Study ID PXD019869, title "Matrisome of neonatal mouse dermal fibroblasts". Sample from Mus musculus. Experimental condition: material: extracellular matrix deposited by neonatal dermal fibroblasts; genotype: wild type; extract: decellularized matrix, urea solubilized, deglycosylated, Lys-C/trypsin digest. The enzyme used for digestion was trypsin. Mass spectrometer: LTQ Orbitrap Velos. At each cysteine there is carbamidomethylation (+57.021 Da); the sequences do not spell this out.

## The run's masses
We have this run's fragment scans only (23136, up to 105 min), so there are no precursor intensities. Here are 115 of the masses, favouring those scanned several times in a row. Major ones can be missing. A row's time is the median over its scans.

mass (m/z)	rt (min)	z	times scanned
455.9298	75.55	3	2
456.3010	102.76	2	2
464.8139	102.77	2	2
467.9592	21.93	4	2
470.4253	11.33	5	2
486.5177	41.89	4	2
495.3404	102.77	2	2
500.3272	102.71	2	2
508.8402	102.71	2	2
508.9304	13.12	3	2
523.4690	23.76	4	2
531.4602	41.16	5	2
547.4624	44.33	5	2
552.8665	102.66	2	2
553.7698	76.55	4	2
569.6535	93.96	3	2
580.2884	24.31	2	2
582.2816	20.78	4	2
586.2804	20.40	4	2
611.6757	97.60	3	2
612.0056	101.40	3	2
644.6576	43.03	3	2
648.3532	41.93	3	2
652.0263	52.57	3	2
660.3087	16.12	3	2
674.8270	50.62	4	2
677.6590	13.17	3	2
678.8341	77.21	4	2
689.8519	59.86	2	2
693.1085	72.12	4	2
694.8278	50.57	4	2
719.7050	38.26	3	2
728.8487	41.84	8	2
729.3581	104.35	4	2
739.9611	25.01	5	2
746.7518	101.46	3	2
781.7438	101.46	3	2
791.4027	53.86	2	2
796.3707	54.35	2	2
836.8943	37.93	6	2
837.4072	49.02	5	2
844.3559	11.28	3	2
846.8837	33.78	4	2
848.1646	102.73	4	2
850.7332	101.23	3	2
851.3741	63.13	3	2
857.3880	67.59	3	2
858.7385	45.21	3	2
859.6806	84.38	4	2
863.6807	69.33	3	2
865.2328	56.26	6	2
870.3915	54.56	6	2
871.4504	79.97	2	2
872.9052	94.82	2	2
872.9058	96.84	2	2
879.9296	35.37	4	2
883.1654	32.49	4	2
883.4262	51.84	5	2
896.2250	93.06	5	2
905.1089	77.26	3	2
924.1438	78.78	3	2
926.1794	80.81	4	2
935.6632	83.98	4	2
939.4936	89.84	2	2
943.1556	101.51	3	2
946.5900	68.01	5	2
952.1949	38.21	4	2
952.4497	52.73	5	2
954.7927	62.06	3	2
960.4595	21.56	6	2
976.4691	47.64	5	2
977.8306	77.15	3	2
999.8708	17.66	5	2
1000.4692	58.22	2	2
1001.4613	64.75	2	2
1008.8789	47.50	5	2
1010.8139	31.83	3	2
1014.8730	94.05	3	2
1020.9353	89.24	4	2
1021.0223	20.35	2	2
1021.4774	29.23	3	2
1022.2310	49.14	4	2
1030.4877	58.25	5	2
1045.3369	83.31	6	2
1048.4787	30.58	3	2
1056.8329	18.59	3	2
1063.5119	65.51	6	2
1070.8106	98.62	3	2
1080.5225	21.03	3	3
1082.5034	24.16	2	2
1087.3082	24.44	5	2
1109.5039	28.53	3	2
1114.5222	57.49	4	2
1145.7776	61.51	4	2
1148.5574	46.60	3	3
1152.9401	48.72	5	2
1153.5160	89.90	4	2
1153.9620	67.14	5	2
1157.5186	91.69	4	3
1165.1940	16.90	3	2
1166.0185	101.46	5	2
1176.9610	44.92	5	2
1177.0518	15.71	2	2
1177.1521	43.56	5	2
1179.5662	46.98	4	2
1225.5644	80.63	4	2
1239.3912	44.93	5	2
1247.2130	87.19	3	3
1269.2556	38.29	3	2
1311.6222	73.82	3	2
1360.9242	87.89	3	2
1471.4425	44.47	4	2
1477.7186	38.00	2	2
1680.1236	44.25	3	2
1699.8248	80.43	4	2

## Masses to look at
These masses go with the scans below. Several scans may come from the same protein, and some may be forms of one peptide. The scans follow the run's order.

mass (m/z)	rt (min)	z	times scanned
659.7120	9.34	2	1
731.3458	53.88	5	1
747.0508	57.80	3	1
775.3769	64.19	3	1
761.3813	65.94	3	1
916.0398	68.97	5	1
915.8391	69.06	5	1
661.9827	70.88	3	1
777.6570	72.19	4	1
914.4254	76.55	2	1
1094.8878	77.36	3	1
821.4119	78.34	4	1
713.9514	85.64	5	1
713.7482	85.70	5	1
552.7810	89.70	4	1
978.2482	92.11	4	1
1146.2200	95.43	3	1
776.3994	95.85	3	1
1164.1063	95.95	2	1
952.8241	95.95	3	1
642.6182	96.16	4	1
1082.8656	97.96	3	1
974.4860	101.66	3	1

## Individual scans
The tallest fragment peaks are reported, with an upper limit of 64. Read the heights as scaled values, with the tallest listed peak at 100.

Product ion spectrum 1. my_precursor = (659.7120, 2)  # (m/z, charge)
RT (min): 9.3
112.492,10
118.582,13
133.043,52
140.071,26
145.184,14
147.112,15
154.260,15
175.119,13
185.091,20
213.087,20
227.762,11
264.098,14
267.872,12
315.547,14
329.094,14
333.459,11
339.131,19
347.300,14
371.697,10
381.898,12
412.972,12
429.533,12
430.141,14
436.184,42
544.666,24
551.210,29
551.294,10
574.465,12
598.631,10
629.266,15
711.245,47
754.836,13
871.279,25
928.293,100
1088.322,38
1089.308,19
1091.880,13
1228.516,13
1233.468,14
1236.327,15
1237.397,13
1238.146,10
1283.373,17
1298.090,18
Proposed sequence: ETCGCCDCEK, 0.99
Annotated peaks: 147.11 [y1+ +K]; 436.18 [y3+ +CE]; 551.21 [y4+ +D]; 711.25 [y5+ +C]; 871.28 [y6+ +C]; 928.29 [y7+ +G]; 1088.32 [y8+ +C]; 544.67 [y8++]; 213.09 [b2-H2O+]; 430.14 [b4-H2O+]; 133.04 [imm. C(cam)]

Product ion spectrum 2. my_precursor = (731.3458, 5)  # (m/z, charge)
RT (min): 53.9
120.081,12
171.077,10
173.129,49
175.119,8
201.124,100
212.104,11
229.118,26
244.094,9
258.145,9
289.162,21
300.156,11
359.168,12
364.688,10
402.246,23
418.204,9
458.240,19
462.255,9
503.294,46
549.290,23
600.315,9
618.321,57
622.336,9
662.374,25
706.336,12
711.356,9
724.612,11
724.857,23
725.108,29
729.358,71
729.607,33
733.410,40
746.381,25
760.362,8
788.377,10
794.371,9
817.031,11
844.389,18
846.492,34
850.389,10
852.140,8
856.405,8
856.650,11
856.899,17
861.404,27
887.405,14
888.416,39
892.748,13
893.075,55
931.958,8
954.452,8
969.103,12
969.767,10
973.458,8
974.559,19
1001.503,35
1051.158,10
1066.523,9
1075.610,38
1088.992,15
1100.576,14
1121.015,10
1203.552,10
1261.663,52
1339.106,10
Proposed sequence: DIANSPHELYRNNYATMRPDSTEIDQDTINR at M+3, 0.35; or DIANSPHELYRN(deam)NYATMRPDSTEIDQDTINR at M+2, 0.25; or DIAN(deam)SPHELYRNNYATMRPDSTEIDQDTINR at M+2, 0.20; or DIANSPHELYRNN(deam)YATMRPDSTEIDQDTINR at M+2, 0.10
Annotated peaks (top candidate): 175.12 [y1+ +R]; 289.16 [y2+ +N]; 402.25 [y3+ +I]; 503.29 [y4+ +T]; 618.32 [y5+ +D]; 746.38 [y6+ +Q]; 861.40 [y7+ +D]; 229.12 [b2+ +DI]; 300.16 [b3+ +A]; 844.39 [b14++]; 892.75 [b23+++]; 600.32 [y5-H2O+]; 729.36 [y6-NH3+]; 364.69 [y6-H2O++]; 887.41 [y15-NH3++]; 973.46 [y17-NH3++]; 359.17 [b7-H2O++]; 201.12 [a2+]; 893.08 [b23+++ 13C]

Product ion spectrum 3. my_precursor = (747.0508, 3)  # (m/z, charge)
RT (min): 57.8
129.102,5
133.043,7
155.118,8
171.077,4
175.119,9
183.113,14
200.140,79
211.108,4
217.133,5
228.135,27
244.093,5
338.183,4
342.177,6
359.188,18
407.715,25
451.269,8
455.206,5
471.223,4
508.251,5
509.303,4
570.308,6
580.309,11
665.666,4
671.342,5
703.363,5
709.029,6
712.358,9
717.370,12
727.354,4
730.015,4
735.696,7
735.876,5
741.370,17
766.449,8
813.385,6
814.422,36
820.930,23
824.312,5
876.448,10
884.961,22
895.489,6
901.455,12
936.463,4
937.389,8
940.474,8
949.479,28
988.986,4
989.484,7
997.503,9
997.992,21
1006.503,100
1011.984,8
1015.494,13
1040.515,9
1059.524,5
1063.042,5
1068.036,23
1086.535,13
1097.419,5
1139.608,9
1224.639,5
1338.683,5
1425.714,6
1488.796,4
Proposed sequence: NLNEQGLRDIANSPHELYR, 0.90
Annotated peaks: 175.12 [y1+ +R]; 338.18 [y2+ +Y]; 451.27 [y3+ +L]; 580.31 [y4+ +E]; 717.37 [y5+ +H]; 359.19 [y5++]; 814.42 [y6+ +P]; 407.72 [y6++]; 901.46 [y7+ +S]; 1015.49 [y8+ +N]; 508.25 [y8++]; 1086.54 [y9+ +A]; 735.88 [y12++ +RDI]; 820.93 [y14++ +GL]; 884.96 [y15++ +Q]; 949.48 [y16++ +E]; 1006.50 [y17++ +N]; 671.34 [y17+++]; 1063.04 [y18++ +L]; 709.03 [y18+++]; 228.14 [b2+ +NL]; 342.18 [b3+ +N]; 471.22 [b4+ +E]; 1040.52 [b9+]; 1224.64 [b11+ +IA]; 1338.68 [b12+ +N]; 1425.71 [b13+ +S]; 876.45 [y15-NH3++]; 940.47 [y16-H2O++]; 997.99 [y17-NH3++]; 211.11 [b2-NH3+]; 200.14 [a2+]; 741.37 [parent-NH3+++]; 244.09 [internal NE]

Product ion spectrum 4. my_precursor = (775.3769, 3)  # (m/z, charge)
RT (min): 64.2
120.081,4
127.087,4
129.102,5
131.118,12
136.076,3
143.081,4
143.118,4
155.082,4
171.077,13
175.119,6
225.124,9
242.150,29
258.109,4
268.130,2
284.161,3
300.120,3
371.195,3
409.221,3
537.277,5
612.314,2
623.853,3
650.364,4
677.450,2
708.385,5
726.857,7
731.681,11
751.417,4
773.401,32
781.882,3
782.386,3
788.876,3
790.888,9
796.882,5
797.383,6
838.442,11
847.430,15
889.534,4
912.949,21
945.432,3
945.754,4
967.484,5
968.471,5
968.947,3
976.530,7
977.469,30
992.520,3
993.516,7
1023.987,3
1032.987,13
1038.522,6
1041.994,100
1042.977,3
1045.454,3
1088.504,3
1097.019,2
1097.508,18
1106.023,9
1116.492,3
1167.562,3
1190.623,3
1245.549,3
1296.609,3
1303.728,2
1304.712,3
Proposed sequence: LQEEMLQREEAESTLQSFR, 0.99
Annotated peaks: 175.12 [y1+ +R]; 409.22 [y3+ +SF]; 537.28 [y4+ +Q]; 650.36 [y5+ +L]; 751.42 [y6+ +T]; 838.44 [y7+ +S]; 967.48 [y8+ +E]; 1038.52 [y9+ +A]; 1167.56 [y10+ +E]; 1296.61 [y11+ +E]; 726.86 [y12++ +R]; 790.89 [y13++ +Q]; 847.43 [y14++ +L]; 912.95 [y15++ +M]; 977.47 [y16++ +E]; 1041.99 [y17++ +E]; 1106.02 [y18++ +Q]; 242.15 [b2+ +LQ]; 371.20 [b3+ +E]; 781.88 [y13-H2O++]; 968.47 [y16-H2O++]; 1032.99 [y17-H2O++]; 1097.02 [y18-H2O++]; 1097.51 [y18-NH3++]; 225.12 [b2-NH3+]; 258.11 [internal QE]; 120.08 [imm. F]; 782.39 [y13-H2O++ 13C]

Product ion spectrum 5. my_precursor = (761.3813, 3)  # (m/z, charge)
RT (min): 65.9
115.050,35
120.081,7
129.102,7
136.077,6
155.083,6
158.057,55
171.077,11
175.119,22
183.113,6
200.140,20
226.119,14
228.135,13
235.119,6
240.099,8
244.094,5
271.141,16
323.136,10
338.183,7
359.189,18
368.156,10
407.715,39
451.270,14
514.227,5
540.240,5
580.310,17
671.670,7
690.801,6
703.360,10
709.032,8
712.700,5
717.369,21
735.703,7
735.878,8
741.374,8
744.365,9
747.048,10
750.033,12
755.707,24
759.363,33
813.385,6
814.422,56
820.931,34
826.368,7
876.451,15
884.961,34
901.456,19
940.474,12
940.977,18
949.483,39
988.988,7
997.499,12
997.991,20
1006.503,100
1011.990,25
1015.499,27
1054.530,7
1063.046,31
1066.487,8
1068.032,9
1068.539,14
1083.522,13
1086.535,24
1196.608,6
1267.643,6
Against scan 3, the neutral mass is about 42.99 Da heavier. The peaks in common include scan 3's y9+, y12++, y14++, y15++, y16++, y17++, y18++ and y18+++. Shifted by that mass: scan 3's b4+ to 514.23, b9+ to 1083.52, b11+ to 1267.64.
Proposed sequence: (carb)-NLNEQGLRDIANSPHELYR, 0.90
Annotated peaks: 175.12 [y1+ +R]; 338.18 [y2+ +Y]; 451.27 [y3+ +L]; 580.31 [y4+ +E]; 717.37 [y5+ +H]; 359.19 [y5++]; 814.42 [y6+ +P]; 407.72 [y6++]; 901.46 [y7+ +S]; 1015.50 [y8+ +N]; 1086.54 [y9+ +A]; 735.88 [y12++ +RDI]; 820.93 [y14++ +GL]; 884.96 [y15++ +Q]; 949.48 [y16++ +E]; 1006.50 [y17++ +N]; 1063.05 [y18++ +L]; 709.03 [y18+++]; 158.06 [b1+ +(carb)-N]; 271.14 [b2+ +L]; 514.23 [b4+ +NE]; 1083.52 [b9+]; 1196.61 [b10+ +I]; 1267.64 [b11+ +A]; 876.45 [y15-NH3++]; 940.47 [y16-H2O++]; 940.98 [y16-NH3++]; 997.99 [y17-NH3++]; 368.16 [b3-NH3+]; 1066.49 [b9-NH3+]; 755.71 [parent-NH3+++]; 200.14 [internal LN-CO]; 228.14 [internal LN]; 235.12 [internal PH]; 244.09 [internal NE]; 136.08 [imm. Y]

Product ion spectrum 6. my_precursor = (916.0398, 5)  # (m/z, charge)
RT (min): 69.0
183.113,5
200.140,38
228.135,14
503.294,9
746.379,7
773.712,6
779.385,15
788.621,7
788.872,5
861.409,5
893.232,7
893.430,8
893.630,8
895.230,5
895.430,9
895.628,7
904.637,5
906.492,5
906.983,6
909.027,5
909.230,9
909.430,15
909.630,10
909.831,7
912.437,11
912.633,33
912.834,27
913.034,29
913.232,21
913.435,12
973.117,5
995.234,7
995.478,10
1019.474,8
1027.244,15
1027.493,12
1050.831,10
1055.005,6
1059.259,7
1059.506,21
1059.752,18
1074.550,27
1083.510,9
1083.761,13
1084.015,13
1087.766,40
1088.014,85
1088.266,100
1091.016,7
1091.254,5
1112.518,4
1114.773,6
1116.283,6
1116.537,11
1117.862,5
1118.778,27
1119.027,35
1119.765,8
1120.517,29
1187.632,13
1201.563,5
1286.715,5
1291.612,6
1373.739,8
Proposed sequence: NLN(deam)EQGLRDIANSPHELYRNNYATMRPDSTEIDQDTINR at M+1, 0.20; or NLNEQGLRDIAN(deam)SPHELYRNNYATMRPDSTEIDQDTINR at M+1, 0.20; or NLNEQGLRDIANSPHELYRN(deam)NYATMRPDSTEIDQDTINR at M+1, 0.05; or NLNEQGLRDIANSPHELYRNNYATMRPDSTEIDQDTINR at M+2, 0.05; or another sequence or form, 0.50
Annotated peaks (top candidate): 503.29 [y4+]; 746.38 [y6+ +QD]; 861.41 [y7+ +D]; 1291.61 [y11+]; 1120.52 [y19++]; 228.14 [b2+ +NL]; 895.43 [b16++]; 779.39 [b20+++]; 200.14 [a2+]; 912.44 [parent-NH3^5]; 912.63 [parent-NH3^5 13C]; 912.83 [parent-NH3^5 13C2]; 913.03 [parent-NH3^5 13C3]

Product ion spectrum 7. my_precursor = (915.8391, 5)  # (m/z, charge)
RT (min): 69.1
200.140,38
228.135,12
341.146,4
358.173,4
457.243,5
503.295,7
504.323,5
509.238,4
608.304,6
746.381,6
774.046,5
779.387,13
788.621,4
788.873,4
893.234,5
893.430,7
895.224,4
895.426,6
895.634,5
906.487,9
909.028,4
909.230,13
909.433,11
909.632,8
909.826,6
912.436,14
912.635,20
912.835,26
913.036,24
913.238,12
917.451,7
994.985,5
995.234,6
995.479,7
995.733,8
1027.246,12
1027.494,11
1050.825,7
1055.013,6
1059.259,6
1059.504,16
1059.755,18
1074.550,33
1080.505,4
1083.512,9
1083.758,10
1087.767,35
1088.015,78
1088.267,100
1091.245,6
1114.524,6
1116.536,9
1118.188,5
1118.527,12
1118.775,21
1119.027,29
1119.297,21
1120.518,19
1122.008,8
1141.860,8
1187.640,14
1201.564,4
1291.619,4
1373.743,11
Proposed sequence: NLN(deam)EQGLRDIANSPHELYRNNYATMRPDSTEIDQDTINR, 0.20; or NLNEQGLRDIAN(deam)SPHELYRNNYATMRPDSTEIDQDTINR, 0.15; or NLNEQGLRDIANSPHELYRN(deam)NYATMRPDSTEIDQDTINR, 0.10; or NLNEQGLRDIANSPHELYRNNYATMRPDSTEIDQDTINR at M+1, 0.10; or another sequence or form, 0.45
Annotated peaks (top candidate): 503.30 [y4+]; 746.38 [y6+ +QD]; 1291.62 [y11+]; 1120.52 [y19++]; 228.14 [b2+ +NL]; 895.43 [b16++]; 779.39 [b20+++]; 200.14 [a2+]; 912.44 [parent-NH3^5]; 912.64 [parent-NH3^5 13C]; 912.84 [parent-NH3^5 13C2]; 913.04 [parent-NH3^5 13C3]

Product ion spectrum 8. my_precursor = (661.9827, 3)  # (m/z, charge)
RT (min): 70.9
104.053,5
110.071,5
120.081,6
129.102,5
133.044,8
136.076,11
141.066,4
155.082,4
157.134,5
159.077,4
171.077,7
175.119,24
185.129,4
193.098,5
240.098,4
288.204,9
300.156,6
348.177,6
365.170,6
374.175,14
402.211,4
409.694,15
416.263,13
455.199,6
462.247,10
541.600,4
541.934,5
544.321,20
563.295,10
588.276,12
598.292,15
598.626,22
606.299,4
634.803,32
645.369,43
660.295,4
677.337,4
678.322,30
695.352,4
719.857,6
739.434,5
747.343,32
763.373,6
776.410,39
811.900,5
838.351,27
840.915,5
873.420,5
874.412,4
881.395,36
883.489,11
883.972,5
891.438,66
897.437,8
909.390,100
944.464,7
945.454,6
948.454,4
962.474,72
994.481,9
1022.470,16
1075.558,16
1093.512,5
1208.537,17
Proposed sequence: RGTFTDCALAN(deam)MTQQIR, 0.99
Annotated peaks: 175.12 [y1+ +R]; 288.20 [y2+ +I]; 416.26 [y3+ +Q]; 544.32 [y4+ +Q]; 645.37 [y5+ +T]; 776.41 [y6+ +M]; 891.44 [y7+ +N(deam)]; 962.47 [y8+ +A]; 1075.56 [y9+ +L]; 462.25 [b4+]; 563.30 [b5+ +T]; 678.32 [b6+ +D]; 838.35 [b7+ +C]; 909.39 [b8+ +A]; 455.20 [b8++]; 1022.47 [b9+ +L]; 1093.51 [b10+ +A]; 1208.54 [b11+ +N(deam)]; 873.42 [y7-H2O+]; 874.41 [y7-NH3+]; 944.46 [y8-H2O+]; 945.45 [y8-NH3+]; 881.40 [a8+]; 994.48 [a9+]; 141.07 [internal GT-H2O]; 157.13 [internal AL-CO]; 159.08 [internal GT]; 185.13 [internal AL]; 300.16 [internal LAN(deam)]; 104.05 [imm. M]; 120.08 [imm. F]; 133.04 [imm. C(cam)]

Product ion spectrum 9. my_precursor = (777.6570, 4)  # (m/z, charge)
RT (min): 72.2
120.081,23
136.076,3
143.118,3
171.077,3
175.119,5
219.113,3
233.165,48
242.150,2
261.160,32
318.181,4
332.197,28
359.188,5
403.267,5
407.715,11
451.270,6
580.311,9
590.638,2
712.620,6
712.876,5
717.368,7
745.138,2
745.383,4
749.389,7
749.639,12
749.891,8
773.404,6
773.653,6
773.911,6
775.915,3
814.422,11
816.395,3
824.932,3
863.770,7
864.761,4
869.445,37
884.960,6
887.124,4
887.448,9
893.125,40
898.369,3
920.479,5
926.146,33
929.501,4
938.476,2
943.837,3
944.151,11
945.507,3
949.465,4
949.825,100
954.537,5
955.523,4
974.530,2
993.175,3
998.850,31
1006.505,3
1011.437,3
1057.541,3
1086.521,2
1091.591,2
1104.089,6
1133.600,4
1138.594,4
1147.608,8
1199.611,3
Against scan 3, the neutral mass is about 868.47 Da heavier. Shared peaks include scan 3's y3+, y4+, y5+, y5++, y6+, y6++, y15++ and y17++.
Proposed sequence: LFAVAPNRNLNEQGLRDIANSPHELYR, 0.99
Annotated peaks: 175.12 [y1+ +R]; 451.27 [y3+ +LY]; 580.31 [y4+ +E]; 717.37 [y5+ +H]; 359.19 [y5++]; 814.42 [y6+ +P]; 407.72 [y6++]; 1199.61 [y10+]; 884.96 [y15++]; 1006.51 [y17++ +NE]; 869.45 [y22+++]; 893.13 [y23+++ +A]; 926.15 [y24+++ +V]; 949.83 [y25+++ +A]; 712.62 [y25++++]; 998.85 [y26+++ +F]; 749.39 [y26++++]; 261.16 [b2+ +LF]; 332.20 [b3+ +A]; 1104.09 [b20++]; 1147.61 [b21++ +S]; 1138.59 [b21-H2O++]; 233.17 [a2+]; 773.40 [parent-NH3++++]; 219.11 [internal FA]; 242.15 [internal AVA]; 318.18 [internal FAV]; 120.08 [imm. F]; 136.08 [imm. Y]; 712.88 [y25++++ 13C]; 749.64 [y26++++ 13C]; 749.89 [y26++++ 13C2]; 773.65 [parent-NH3++++ 13C]

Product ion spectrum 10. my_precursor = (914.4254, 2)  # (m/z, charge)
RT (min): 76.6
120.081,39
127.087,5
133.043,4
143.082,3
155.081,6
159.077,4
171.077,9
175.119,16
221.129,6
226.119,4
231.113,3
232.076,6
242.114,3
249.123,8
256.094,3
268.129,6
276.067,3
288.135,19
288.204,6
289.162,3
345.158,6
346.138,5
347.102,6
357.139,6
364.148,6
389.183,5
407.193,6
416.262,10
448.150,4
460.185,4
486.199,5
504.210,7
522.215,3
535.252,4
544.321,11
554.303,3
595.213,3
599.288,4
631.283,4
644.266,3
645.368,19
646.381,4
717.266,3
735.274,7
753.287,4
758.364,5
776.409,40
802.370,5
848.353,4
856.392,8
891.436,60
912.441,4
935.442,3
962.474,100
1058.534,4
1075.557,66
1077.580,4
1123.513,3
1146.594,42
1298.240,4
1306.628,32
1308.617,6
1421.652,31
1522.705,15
Relative to scan 8, this peptide measures about 156.09 Da lighter. The peaks in common include scan 8's y2+, y3+, y4+, y5+, y6+, y7+, y8+ and y9+. Moved by the same mass: that scan's b8+ to 753.29 (b7+ here).
Proposed sequence: GTFTDCALAN(deam)MTQQIR, 0.99
Annotated peaks: 175.12 [y1+ +R]; 288.20 [y2+ +I]; 416.26 [y3+ +Q]; 544.32 [y4+ +Q]; 645.37 [y5+ +T]; 776.41 [y6+ +M]; 891.44 [y7+ +N(deam)]; 962.47 [y8+ +A]; 1075.56 [y9+ +L]; 1146.59 [y10+ +A]; 1306.63 [y11+ +C]; 1421.65 [y12+ +D]; 1522.71 [y13+ +T]; 159.08 [b2+ +GT]; 407.19 [b4+ +FT]; 522.22 [b5+ +D]; 753.29 [b7+ +CA]; 1058.53 [y9-NH3+]; 288.14 [b3-H2O+]; 389.18 [b4-H2O+]; 504.21 [b5-H2O+]; 735.27 [b7-H2O+]; 221.13 [internal TF-CO]; 231.11 [internal TF-H2O]; 232.08 [internal CA]; 249.12 [internal TF]; 276.07 [internal DC]; 345.16 [internal CAL]; 346.14 [internal FTD-H2O]; 347.10 [internal DCA]; 364.15 [internal FTD]; 448.15 [internal TDCA]; 460.19 [internal DCAL]; 120.08 [imm. F]; 133.04 [imm. C(cam)]

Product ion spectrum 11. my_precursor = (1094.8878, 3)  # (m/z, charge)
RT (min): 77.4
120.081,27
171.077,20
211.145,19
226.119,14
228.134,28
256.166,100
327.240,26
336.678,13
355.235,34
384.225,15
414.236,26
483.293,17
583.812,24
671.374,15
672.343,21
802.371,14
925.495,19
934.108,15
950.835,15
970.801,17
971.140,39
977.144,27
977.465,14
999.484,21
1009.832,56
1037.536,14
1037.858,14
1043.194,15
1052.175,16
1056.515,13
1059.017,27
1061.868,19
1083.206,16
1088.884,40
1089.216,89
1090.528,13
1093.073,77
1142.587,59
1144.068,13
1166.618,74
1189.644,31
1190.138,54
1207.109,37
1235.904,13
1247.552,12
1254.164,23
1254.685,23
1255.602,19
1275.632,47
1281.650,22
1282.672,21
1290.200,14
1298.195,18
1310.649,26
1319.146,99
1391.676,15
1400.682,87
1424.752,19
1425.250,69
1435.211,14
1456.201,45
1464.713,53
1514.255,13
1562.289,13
Proposed sequence: VGVVQYSHEGTFEAIRLDDERVNSLSSFK, 0.90
Annotated peaks: 1166.62 [y10+]; 583.81 [y10++]; 1281.65 [y11+ +D]; 925.50 [y16++]; 1142.59 [y20++]; 1207.11 [y21++ +E]; 1275.63 [y22++ +H]; 1319.15 [y23++ +S]; 1400.68 [y24++ +Y]; 1464.71 [y25++ +Q]; 1514.26 [y26++ +V]; 1009.83 [y26+++]; 1061.87 [y28+++ +GV]; 256.17 [b3+ +VGV]; 355.24 [b4+ +V]; 483.29 [b5+ +Q]; 999.48 [b9+]; 1056.52 [b10+ +G]; 1059.02 [b19++]; 1310.65 [y23-NH3++]; 1391.68 [y24-H2O++]; 1456.20 [y25-NH3++]; 327.24 [a4+]; 1088.88 [parent-H2O+++]; 1089.22 [parent-NH3+++]; 228.13 [internal VQ]; 384.23 [internal GVVQ]; 414.24 [internal VNSL]; 120.08 [imm. F]

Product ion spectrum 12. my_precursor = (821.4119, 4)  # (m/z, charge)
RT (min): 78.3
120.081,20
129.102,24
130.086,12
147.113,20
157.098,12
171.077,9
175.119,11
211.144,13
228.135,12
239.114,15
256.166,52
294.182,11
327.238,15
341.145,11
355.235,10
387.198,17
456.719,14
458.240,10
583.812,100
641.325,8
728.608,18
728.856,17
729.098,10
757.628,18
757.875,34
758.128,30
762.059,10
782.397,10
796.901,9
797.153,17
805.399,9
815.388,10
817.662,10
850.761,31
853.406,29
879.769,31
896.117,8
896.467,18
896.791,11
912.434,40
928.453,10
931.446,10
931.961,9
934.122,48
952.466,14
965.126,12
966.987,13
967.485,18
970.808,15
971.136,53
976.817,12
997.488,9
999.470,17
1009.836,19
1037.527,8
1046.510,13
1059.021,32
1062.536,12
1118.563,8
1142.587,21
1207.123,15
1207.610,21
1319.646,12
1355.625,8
Same neutral mass as scan 11, at another charge. The peaks in common include scan 11's b3+, b4+, b19++, y10++, y20++ and y26+++.
Proposed sequence: VGVVQYSHEGTFEAIRLDDERVNSLSSFK, 0.90
Annotated peaks: 147.11 [y1+ +K]; 294.18 [y2+ +F]; 583.81 [y10++]; 641.33 [y11++ +D]; 1142.59 [y20++]; 762.06 [y20+++]; 850.76 [y22+++ +HE]; 879.77 [y23+++ +S]; 934.12 [y24+++ +Y]; 976.82 [y25+++ +Q]; 1009.84 [y26+++ +V]; 757.63 [y26++++]; 782.40 [y27++++ +V]; 157.10 [b2+ +VG]; 256.17 [b3+ +V]; 355.24 [b4+ +V]; 1059.02 [b19++]; 130.09 [y1-NH3+]; 129.10 [a2+]; 327.24 [a4+]; 228.14 [internal VQ]; 120.08 [imm. F]; 757.88 [y26++++ 13C]; 758.13 [y26++++ 13C2]

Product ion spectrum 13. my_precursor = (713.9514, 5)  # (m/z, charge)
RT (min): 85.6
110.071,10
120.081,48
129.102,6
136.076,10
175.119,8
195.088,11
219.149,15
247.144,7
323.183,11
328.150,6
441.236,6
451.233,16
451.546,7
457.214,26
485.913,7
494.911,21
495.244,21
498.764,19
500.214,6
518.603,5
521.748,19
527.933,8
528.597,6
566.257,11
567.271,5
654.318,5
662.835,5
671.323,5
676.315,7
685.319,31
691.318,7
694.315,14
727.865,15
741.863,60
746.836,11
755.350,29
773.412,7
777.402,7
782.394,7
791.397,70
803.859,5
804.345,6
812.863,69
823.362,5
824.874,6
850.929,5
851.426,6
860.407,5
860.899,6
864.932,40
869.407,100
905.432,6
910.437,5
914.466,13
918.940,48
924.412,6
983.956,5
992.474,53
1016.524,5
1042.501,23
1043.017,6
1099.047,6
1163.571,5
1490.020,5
Proposed sequence: HGKPECPVHPTELVFVLDQSRDVTEQDFER at M+1, 0.99
Annotated peaks: 175.12 [y1+ +R]; 451.23 [y3+ +FE]; 566.26 [y4+ +D]; 694.32 [y5+ +Q]; 823.36 [y6+ +E]; 924.41 [y7+ +T]; 691.32 [y11++]; 755.35 [y12++ +Q]; 812.86 [y13++ +D]; 869.41 [y14++ +L]; 918.94 [y15++ +V]; 992.47 [y16++ +F]; 195.09 [b2+ +HG]; 323.18 [b3+ +K]; 905.43 [b8+]; 521.75 [b9++ +H]; 685.32 [b12++ +PTE]; 457.21 [b12+++]; 741.86 [b13++ +L]; 494.91 [b13+++]; 791.40 [b14++ +V]; 527.93 [b14+++]; 864.93 [b15++ +F]; 914.47 [b16++ +V]; 746.84 [y12-NH3++]; 803.86 [y13-H2O++]; 804.35 [y13-NH3++]; 860.41 [y14-H2O++]; 860.90 [y14-NH3++]; 983.96 [y16-NH3++]; 782.39 [b14-H2O++]; 219.15 [internal VF-CO]; 247.14 [internal VF]; 328.15 [internal PTE]; 441.24 [internal PTEL]; 110.07 [imm. H]; 120.08 [imm. F]; 495.24 [b13+++ 13C]

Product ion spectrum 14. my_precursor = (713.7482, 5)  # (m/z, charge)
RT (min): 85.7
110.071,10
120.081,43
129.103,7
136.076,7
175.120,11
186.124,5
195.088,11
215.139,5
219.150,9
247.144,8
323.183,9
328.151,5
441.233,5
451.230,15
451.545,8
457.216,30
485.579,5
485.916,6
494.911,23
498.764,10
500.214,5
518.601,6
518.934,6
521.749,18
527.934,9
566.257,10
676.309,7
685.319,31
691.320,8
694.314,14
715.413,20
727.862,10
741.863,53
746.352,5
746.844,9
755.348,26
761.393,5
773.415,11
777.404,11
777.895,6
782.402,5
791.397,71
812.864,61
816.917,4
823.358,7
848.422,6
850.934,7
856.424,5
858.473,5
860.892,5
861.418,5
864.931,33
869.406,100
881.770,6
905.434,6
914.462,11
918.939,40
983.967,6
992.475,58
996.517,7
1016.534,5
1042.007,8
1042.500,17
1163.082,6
Proposed sequence: HGKPECPVHPTELVFVLDQSRDVTEQDFER, 0.99
Annotated peaks: 175.12 [y1+ +R]; 451.23 [y3+ +FE]; 566.26 [y4+ +D]; 694.31 [y5+ +Q]; 823.36 [y6+ +E]; 691.32 [y11++]; 755.35 [y12++ +Q]; 812.86 [y13++ +D]; 869.41 [y14++ +L]; 918.94 [y15++ +V]; 992.48 [y16++ +F]; 1042.01 [y17++ +V]; 1163.08 [y19++ +EL]; 195.09 [b2+ +HG]; 323.18 [b3+ +K]; 905.43 [b8+]; 521.75 [b9++ +H]; 685.32 [b12++ +PTE]; 457.22 [b12+++]; 741.86 [b13++ +L]; 494.91 [b13+++]; 791.40 [b14++ +V]; 527.93 [b14+++]; 864.93 [b15++ +F]; 914.46 [b16++ +V]; 676.31 [y5-H2O+]; 746.35 [y12-H2O++]; 746.84 [y12-NH3++]; 860.89 [y14-NH3++]; 983.97 [y16-NH3++]; 856.42 [b15-NH3++]; 186.12 [internal GK]; 219.15 [internal VF-CO]; 247.14 [internal VF]; 328.15 [internal PTE]; 441.23 [internal PTEL]; 110.07 [imm. H]; 120.08 [imm. F]; 1042.50 [y17++ 13C]

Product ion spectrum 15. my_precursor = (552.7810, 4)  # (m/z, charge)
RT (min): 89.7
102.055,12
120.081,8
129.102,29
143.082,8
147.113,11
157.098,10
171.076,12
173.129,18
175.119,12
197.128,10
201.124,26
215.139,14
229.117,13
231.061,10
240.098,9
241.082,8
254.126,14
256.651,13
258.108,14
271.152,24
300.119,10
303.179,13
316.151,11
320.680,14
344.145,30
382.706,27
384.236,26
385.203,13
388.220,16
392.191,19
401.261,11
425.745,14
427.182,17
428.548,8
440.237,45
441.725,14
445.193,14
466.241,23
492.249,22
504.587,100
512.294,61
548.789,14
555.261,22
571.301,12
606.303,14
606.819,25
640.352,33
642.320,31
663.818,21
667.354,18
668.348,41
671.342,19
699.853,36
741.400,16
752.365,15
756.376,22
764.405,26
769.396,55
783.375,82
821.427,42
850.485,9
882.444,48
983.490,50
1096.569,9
Proposed sequence: NRLQQELDDLTVDLDHQR, 0.99
Annotated peaks: 175.12 [y1+ +R]; 303.18 [y2+ +Q]; 440.24 [y3+ +H]; 555.26 [y4+ +D]; 668.35 [y5+ +L]; 783.38 [y6+ +D]; 392.19 [y6++]; 882.44 [y7+ +V]; 441.73 [y7++]; 983.49 [y8+ +T]; 492.25 [y8++]; 1096.57 [y9+ +L]; 548.79 [y9++]; 606.30 [y10++ +D]; 663.82 [y11++ +D]; 271.15 [b2+ +NR]; 384.24 [b3+ +L]; 512.29 [b4+ +Q]; 256.65 [b4++]; 640.35 [b5+ +Q]; 320.68 [b5++]; 769.40 [b6+ +E]; 385.20 [b6++]; 254.13 [b2-NH3+]; 752.37 [b6-NH3+]; 741.40 [a6+]; 173.13 [internal TV-CO]; 197.13 [internal LT-H2O]; 201.12 [internal TV]; 215.14 [internal LT]; 229.12 [internal LD]; 231.06 [internal DD]; 240.10 [internal QE-H2O]; 258.11 [internal QE]; 316.15 [internal TVD]; 344.15 [internal LDD]; 445.19 [internal DDLT]; 102.06 [imm. E]

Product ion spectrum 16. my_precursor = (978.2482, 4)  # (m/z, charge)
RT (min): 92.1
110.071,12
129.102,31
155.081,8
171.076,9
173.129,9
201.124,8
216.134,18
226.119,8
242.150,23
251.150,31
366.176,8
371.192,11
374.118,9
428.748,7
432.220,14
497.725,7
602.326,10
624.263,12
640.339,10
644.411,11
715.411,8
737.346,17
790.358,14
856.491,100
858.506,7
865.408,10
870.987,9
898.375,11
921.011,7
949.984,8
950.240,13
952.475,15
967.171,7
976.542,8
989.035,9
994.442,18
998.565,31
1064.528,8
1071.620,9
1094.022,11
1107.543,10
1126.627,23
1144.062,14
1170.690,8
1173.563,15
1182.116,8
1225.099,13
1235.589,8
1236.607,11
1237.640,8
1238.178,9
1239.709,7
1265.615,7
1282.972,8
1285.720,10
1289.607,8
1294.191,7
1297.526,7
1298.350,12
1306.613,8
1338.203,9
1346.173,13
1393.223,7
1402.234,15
Proposed sequence: LHDEEIQELQAQIQ(deam)EQHVQIDVDVSKPDLTAALR, 0.35; or LHDEEIQELQAQIQEQ(deam)HVQIDVDVSKPDLTAALR, 0.35; or LHDEEIQELQAQIQEQHVQ(deam)IDVDVSKPDLTAALR, 0.15; or LHDEEIQELQAQ(deam)IQEQHVQIDVDVSKPDLTAALR, 0.05
Annotated peaks (top candidate): 644.41 [y6+]; 856.49 [y8+ +PD]; 428.75 [y8++]; 1071.62 [y10+ +SK]; 1170.69 [y11+ +V]; 1285.72 [y12+ +D]; 870.99 [y16++]; 989.04 [y18++ +HV]; 1182.12 [y21++ +Q(deam)EQ]; 1338.20 [y24++ +AQI]; 1402.23 [y25++ +Q]; 949.98 [y33++++]; 251.15 [b2+ +LH]; 366.18 [b3+ +D]; 624.26 [b5+ +EE]; 737.35 [b6+ +I]; 865.41 [b7+ +Q]; 994.44 [b8+ +E]; 497.73 [b8++]; 1107.54 [b9+ +L]; 1235.59 [b10+ +Q]; 1306.61 [b11+ +A]; 1294.19 [y23-NH3++]; 1393.22 [y25-H2O++]; 1289.61 [b11-NH3+]; 216.13 [internal SK]; 242.15 [internal IQ]; 371.19 [internal EIQ]; 374.12 [internal DEE]; 110.07 [imm. H]; 950.24 [y33++++ 13C]

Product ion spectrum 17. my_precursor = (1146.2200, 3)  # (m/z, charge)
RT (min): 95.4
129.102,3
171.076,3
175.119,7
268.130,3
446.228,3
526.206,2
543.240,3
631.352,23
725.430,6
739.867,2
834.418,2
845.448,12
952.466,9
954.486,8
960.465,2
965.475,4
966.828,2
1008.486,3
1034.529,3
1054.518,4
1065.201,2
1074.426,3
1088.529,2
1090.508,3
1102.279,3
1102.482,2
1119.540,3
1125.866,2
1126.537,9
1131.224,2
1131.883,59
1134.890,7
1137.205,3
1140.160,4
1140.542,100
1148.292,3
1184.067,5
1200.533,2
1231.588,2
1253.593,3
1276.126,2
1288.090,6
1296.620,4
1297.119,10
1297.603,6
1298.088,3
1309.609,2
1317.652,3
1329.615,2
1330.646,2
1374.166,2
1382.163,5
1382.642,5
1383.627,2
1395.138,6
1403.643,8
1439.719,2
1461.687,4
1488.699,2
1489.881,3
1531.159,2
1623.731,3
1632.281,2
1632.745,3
Proposed sequence: (carb)-LQEEMLQREEAESTLQSFRQDVDNASLAR, 0.35; or another sequence or form, 0.65
Annotated peaks: 175.12 [y1+ +R]; 631.35 [y6+]; 845.45 [y8+ +VD]; 960.47 [y9+ +D]; 1088.53 [y10+ +Q]; 739.87 [y13++ +SFR]; 954.49 [y17++]; 1054.52 [y19++ +AE]; 1382.16 [y24++]; 1008.49 [y26+++ +EM]; 543.24 [b4+]; 1329.62 [b10+]; 1296.62 [b21++]; 1403.64 [b23++ +VD]; 1461.69 [y13-NH3+]; 1632.28 [y28-NH3++]; 268.13 [b2-NH3+]; 526.21 [b4-NH3+]; 1382.64 [b11-H2O+]; 1383.63 [b11-NH3+]; 1288.09 [b21-NH3++]; 1395.14 [b23-NH3++]; 129.10 [a1+]; 1140.54 [parent-NH3+++]; 1297.12 [b21++ 13C]

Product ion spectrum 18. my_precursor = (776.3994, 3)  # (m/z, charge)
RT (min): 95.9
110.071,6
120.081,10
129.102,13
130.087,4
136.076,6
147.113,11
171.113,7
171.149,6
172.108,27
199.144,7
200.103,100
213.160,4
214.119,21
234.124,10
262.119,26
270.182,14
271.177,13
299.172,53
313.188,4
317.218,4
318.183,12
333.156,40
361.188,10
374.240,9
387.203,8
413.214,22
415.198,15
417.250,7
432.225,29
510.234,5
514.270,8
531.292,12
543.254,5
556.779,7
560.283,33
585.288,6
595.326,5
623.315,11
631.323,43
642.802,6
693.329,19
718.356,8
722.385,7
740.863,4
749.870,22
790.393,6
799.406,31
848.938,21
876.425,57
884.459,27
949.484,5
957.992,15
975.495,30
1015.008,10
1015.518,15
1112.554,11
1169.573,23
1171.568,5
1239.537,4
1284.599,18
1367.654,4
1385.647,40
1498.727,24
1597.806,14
Proposed sequence: (carb)-GVVNFAVVITDGHVTGSPCGGIK, 0.80; or another sequence or form, 0.20
Annotated peaks: 147.11 [y1+ +K]; 317.22 [y3+ +GI]; 374.24 [y4+ +G]; 718.36 [y7+ +SPC]; 876.43 [y9+ +TG]; 975.50 [y10+ +V]; 1112.55 [y11+ +H]; 556.78 [y11++]; 1169.57 [y12+ +G]; 585.29 [y12++]; 1284.60 [y13+ +D]; 642.80 [y13++]; 1385.65 [y14+ +T]; 693.33 [y14++]; 1498.73 [y15+ +I]; 749.87 [y15++]; 1597.81 [y16+ +V]; 799.41 [y16++]; 884.46 [y18++ +AV]; 957.99 [y19++ +F]; 1015.01 [y20++ +N]; 200.10 [b2+ +(carb)-GV]; 299.17 [b3+ +V]; 413.21 [b4+ +N]; 560.28 [b5+ +F]; 631.32 [b6+ +A]; 848.94 [b17++]; 129.10 [y1-H2O+]; 130.09 [y1-NH3+]; 740.86 [y15-H2O++]; 790.39 [y16-H2O++]; 949.48 [y19-NH3++]; 543.25 [b5-NH3+]; 172.11 [a2+]; 271.18 [a3+]; 171.11 [internal AV]; 171.15 [internal VV-CO]; 199.14 [internal VV]; 213.16 [internal VI]; 214.12 [internal VN]; 234.12 [internal NF-CO]; 262.12 [internal NF]; 270.18 [internal AVV]; 313.19 [internal VVN]; 318.18 [internal FAV]; 333.16 [internal NFA]; 361.19 [internal VNF]; 417.25 [internal FAVV]; 432.23 [internal VNFA]; 110.07 [imm. H]; 120.08 [imm. F]; 1015.52 [y20++ 13C]

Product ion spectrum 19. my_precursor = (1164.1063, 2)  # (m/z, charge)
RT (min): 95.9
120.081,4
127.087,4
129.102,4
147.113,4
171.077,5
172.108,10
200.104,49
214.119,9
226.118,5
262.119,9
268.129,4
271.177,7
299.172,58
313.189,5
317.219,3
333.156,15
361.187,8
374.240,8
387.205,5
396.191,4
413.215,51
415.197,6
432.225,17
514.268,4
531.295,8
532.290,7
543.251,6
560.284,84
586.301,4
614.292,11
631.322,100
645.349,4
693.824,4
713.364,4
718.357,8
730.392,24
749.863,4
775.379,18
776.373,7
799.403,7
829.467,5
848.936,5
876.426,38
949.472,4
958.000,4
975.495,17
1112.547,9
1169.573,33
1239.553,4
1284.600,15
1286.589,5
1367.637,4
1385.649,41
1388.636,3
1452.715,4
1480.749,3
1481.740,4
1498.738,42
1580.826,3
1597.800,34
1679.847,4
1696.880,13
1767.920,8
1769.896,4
Proposed sequence: (carb)-GVVNFAVVITDGHVTGSPCGGIK, 0.90
Annotated peaks: 147.11 [y1+ +K]; 317.22 [y3+ +GI]; 374.24 [y4+ +G]; 718.36 [y7+ +SPC]; 775.38 [y8+ +G]; 876.43 [y9+ +T]; 975.50 [y10+ +V]; 1112.55 [y11+ +H]; 1169.57 [y12+ +G]; 1284.60 [y13+ +D]; 1385.65 [y14+ +T]; 1498.74 [y15+ +I]; 749.86 [y15++]; 1597.80 [y16+ +V]; 799.40 [y16++]; 1767.92 [y18+ +AV]; 958.00 [y19++ +F]; 200.10 [b2+ +(carb)-GV]; 299.17 [b3+ +V]; 413.22 [b4+ +N]; 560.28 [b5+ +F]; 631.32 [b6+ +A]; 730.39 [b7+ +V]; 829.47 [b8+ +V]; 1696.88 [b17+]; 848.94 [b17++]; 129.10 [y1-H2O+]; 1367.64 [y14-H2O+]; 949.47 [y19-NH3++]; 396.19 [b4-NH3+]; 543.25 [b5-NH3+]; 614.29 [b6-NH3+]; 713.36 [b7-NH3+]; 1679.85 [b17-NH3+]; 172.11 [a2+]; 271.18 [a3+]; 532.29 [a5+]; 214.12 [internal VN]; 262.12 [internal NF]; 313.19 [internal VVN]; 333.16 [internal NFA]; 361.19 [internal VNF]; 432.23 [internal VNFA]; 120.08 [imm. F]

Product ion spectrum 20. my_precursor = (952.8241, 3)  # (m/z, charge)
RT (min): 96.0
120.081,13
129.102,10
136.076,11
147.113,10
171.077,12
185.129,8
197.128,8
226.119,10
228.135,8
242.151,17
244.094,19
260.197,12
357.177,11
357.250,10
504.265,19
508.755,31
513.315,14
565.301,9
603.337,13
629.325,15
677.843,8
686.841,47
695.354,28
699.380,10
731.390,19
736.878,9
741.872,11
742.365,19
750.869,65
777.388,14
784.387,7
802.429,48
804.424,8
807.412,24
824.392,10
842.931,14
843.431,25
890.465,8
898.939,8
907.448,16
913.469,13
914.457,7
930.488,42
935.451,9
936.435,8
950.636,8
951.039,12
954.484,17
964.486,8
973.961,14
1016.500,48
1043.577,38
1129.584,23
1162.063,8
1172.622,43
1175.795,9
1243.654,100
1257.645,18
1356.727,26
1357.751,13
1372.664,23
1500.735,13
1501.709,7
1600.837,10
Proposed sequence: RKLDGETTDLQDQIAELQAQVDELK, 0.99
Annotated peaks: 147.11 [y1+ +K]; 260.20 [y2+ +L]; 504.27 [y4+ +DE]; 603.34 [y5+ +V]; 731.39 [y6+ +Q]; 802.43 [y7+ +A]; 930.49 [y8+ +Q]; 1043.58 [y9+ +L]; 1172.62 [y10+ +E]; 1243.65 [y11+ +A]; 1356.73 [y12+ +I]; 513.32 [b4+]; 699.38 [b6+ +GE]; 1016.50 [b9+ +TTD]; 508.76 [b9++]; 1129.58 [b10+ +L]; 565.30 [b10++]; 1257.65 [b11+ +Q]; 629.33 [b11++]; 1372.66 [b12+ +D]; 686.84 [b12++]; 1500.74 [b13+ +Q]; 750.87 [b13++]; 807.41 [b14++ +I]; 842.93 [b15++ +A]; 907.45 [b16++ +E]; 129.10 [y1-H2O+]; 913.47 [y8-NH3+]; 677.84 [b12-H2O++]; 741.87 [b13-H2O++]; 898.94 [b16-NH3++]; 185.13 [internal IA]; 228.14 [internal QV]; 242.15 [internal LQ]; 244.09 [internal QD]; 357.18 [internal DLQ]; 843.43 [b15++ 13C]

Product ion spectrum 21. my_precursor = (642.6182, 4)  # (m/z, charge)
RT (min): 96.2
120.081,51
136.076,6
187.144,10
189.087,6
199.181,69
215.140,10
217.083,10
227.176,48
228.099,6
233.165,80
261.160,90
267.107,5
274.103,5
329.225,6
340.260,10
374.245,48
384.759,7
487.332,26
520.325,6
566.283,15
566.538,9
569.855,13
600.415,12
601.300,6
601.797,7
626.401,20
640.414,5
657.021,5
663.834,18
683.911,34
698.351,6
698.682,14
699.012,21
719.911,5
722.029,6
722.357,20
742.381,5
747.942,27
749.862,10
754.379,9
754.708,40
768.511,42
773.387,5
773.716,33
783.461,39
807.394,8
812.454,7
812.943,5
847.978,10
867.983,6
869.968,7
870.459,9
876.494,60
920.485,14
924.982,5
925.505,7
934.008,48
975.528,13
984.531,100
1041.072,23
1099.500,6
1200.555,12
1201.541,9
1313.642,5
Proposed sequence: FLILITDGEAQDIVRDPAIALRK, 0.98
Annotated peaks: 768.51 [y7+]; 384.76 [y7++]; 520.33 [y9++ +RD]; 569.86 [y10++ +V]; 626.40 [y11++ +I]; 683.91 [y12++ +D]; 747.94 [y13++ +Q]; 783.46 [y14++ +A]; 847.98 [y15++ +E]; 876.49 [y16++ +G]; 934.01 [y17++ +D]; 261.16 [b2+ +FL]; 374.25 [b3+ +I]; 487.33 [b4+ +L]; 600.42 [b5+ +I]; 984.53 [b18++]; 1041.07 [b19++ +I]; 867.98 [y16-NH3++]; 975.53 [b18-H2O++]; 233.17 [a2+]; 187.14 [internal IT-CO]; 189.09 [internal TD-CO]; 199.18 [internal LI-CO]; 215.14 [internal IT]; 217.08 [internal TD]; 227.18 [internal LI]; 274.10 [internal TDG]; 340.26 [internal LIL]; 120.08 [imm. F]

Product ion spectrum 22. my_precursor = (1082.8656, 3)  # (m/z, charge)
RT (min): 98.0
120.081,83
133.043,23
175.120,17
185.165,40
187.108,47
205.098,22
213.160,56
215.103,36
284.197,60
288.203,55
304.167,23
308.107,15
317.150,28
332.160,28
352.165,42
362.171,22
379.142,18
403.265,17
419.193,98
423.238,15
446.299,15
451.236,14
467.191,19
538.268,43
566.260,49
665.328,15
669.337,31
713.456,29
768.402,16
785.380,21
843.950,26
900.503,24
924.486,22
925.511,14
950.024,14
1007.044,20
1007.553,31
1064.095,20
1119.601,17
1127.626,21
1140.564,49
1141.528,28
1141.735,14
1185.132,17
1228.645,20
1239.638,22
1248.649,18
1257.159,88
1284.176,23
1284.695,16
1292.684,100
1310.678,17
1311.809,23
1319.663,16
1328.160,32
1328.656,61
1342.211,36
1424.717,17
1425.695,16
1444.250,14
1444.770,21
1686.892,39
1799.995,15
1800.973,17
Proposed sequence: LVAFCPFSSSQVALENANAVSEGVVHEDLR at M+1, 0.50; or LVAFCPFSSSQVALEN(deam)ANAVSEGVVHEDLR, 0.15; or LVAFCPFSSSQVALENAN(deam)AVSEGVVHEDLR, 0.10; or LVAFCPFSSSQ(deam)VALENANAVSEGVVHEDLR, 0.10
Annotated peaks (top candidate): 175.12 [y1+ +R]; 288.20 [y2+ +L]; 669.34 [y5+ +HED]; 768.40 [y6+ +V]; 924.49 [y8+ +GV]; 1140.56 [y10+ +SE]; 1239.64 [y11+ +V]; 1310.68 [y12+ +A]; 1424.72 [y13+ +N]; 1328.16 [y25++]; 213.16 [b2+ +LV]; 284.20 [b3+ +A]; 185.17 [a2+]; 332.16 [internal PFS]; 379.14 [internal AFC]; 419.19 [internal PFSS]; 120.08 [imm. F]; 133.04 [imm. C(cam)]; 1328.66 [y25++ 13C]

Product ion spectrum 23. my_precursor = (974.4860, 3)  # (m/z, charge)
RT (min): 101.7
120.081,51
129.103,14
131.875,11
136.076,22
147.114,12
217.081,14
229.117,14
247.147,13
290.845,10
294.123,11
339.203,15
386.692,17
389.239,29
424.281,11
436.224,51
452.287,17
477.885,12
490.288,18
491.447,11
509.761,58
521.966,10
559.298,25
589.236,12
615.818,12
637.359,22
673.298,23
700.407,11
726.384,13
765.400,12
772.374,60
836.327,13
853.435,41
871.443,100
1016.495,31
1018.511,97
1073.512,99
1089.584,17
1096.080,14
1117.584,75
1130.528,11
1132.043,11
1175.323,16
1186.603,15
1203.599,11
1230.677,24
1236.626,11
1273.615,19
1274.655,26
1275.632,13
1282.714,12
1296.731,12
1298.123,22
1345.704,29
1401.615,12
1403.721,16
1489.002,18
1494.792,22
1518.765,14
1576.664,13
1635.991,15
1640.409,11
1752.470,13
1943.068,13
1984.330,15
Proposed sequence: RCGALDVVFVIDSSESIGYTN(deam)FTLEK, 0.95
Annotated peaks: 147.11 [y1+ +K]; 389.24 [y3+ +LE]; 490.29 [y4+ +T]; 637.36 [y5+ +F]; 853.44 [y7+ +TN(deam)]; 1016.50 [y8+ +Y]; 1073.51 [y9+ +G]; 1186.60 [y10+ +I]; 1273.62 [y11+ +S]; 1274.66 [y23++]; 673.30 [b6+]; 772.37 [b7+ +V]; 386.69 [b7++]; 871.44 [b8+ +V]; 436.22 [b8++]; 1018.51 [b9+ +F]; 509.76 [b9++]; 1117.58 [b10+ +V]; 559.30 [b10++]; 1230.68 [b11+ +I]; 1345.70 [b12+ +D]; 129.10 [y1-H2O+]; 1089.58 [a10+]; 217.08 [internal SE]; 229.12 [internal LD]; 120.08 [imm. F]; 136.08 [imm. Y]

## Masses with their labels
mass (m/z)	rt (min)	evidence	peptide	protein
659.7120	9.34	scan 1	ETCGCCDCEK	Col6a2
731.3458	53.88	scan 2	DIANSPHELYRNNYATMRPDSTEIDQDTINR at M+3 (uncertain)	Col6a2
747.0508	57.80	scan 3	NLNEQGLRDIANSPHELYR	Col6a2
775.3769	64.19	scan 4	LQEEMLQREEAESTLQSFR	Vim
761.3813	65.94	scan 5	(carb)-NLNEQGLRDIANSPHELYR	Col6a2
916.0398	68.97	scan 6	NLN(deam)EQGLRDIANSPHELYRNNYATMRPDSTEIDQDTINR at M+1 (only a guess)	Col6a2, if the peptide is right
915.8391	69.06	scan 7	NLN(deam)EQGLRDIANSPHELYRNNYATMRPDSTEIDQDTINR (only a guess)	Col6a2, if the peptide is right
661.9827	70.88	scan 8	RGTFTDCALAN(deam)MTQQIR	Col6a2
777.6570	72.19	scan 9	LFAVAPNRNLNEQGLRDIANSPHELYR	Col6a2
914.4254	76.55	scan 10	GTFTDCALAN(deam)MTQQIR	Col6a2
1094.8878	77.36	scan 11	VGVVQYSHEGTFEAIRLDDERVNSLSSFK	Col6a2
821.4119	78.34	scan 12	VGVVQYSHEGTFEAIRLDDERVNSLSSFK	Col6a2
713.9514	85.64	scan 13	HGKPECPVHPTELVFVLDQSRDVTEQDFER at M+1	Col6a6
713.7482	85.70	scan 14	HGKPECPVHPTELVFVLDQSRDVTEQDFER	Col6a6
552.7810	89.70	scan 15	NRLQQELDDLTVDLDHQR	Myh10
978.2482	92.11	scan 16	LHDEEIQELQAQIQ(deam)EQHVQIDVDVSKPDLTAALR (site uncertain)	Vim
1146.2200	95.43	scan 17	(carb)-LQEEMLQREEAESTLQSFRQDVDNASLAR (only a guess)	Vim, if the peptide is right
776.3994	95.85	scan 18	(carb)-GVVNFAVVITDGHVTGSPCGGIK (uncertain)	Col6a2, if the peptide is right
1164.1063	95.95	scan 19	(carb)-GVVNFAVVITDGHVTGSPCGGIK	Col6a2
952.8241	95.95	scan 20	RKLDGETTDLQDQIAELQAQVDELK	Myh10
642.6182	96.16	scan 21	FLILITDGEAQDIVRDPAIALRK	Col6a6
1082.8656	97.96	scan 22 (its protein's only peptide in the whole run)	LVAFCPFSSSQVALENANAVSEGVVHEDLR at M+1 (modification uncertain)	Nop56 (rests on one peptide)
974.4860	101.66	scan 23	RCGALDVVFVIDSSESIGYTN(deam)FTLEK	Col6a2

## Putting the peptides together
- Scans 1, 2, 3, 5, 8, 9, 10, 11, 12, 19 and 23: 9 peptides of Collagen alpha-2(VI) chain (Col6a2, Q02788). These scans cover residues 145-161, 167-189, 202-248, 615-650 and 675-703 of its 1034 residues. Scans 6, 7 and 18 may belong here too.
- Scans 4 and 16: 2 peptides of Vimentin (Vim, P20152). These scans cover residues 189-207 and 237-270 of its 466 residues. Scan 17 may belong here too.
- Scans 13, 14 and 21: 2 peptides of Collagen alpha-6(VI) chain (Col6a6, Q8C6K9). These scans cover residues 724-746 and 1745-1774 of its 2265 residues.
- Scans 15 and 20: 2 peptides of Myosin-10 (Myh10, Q61879). These scans cover residues 1058-1082 and 1423-1440 of its 1976 residues.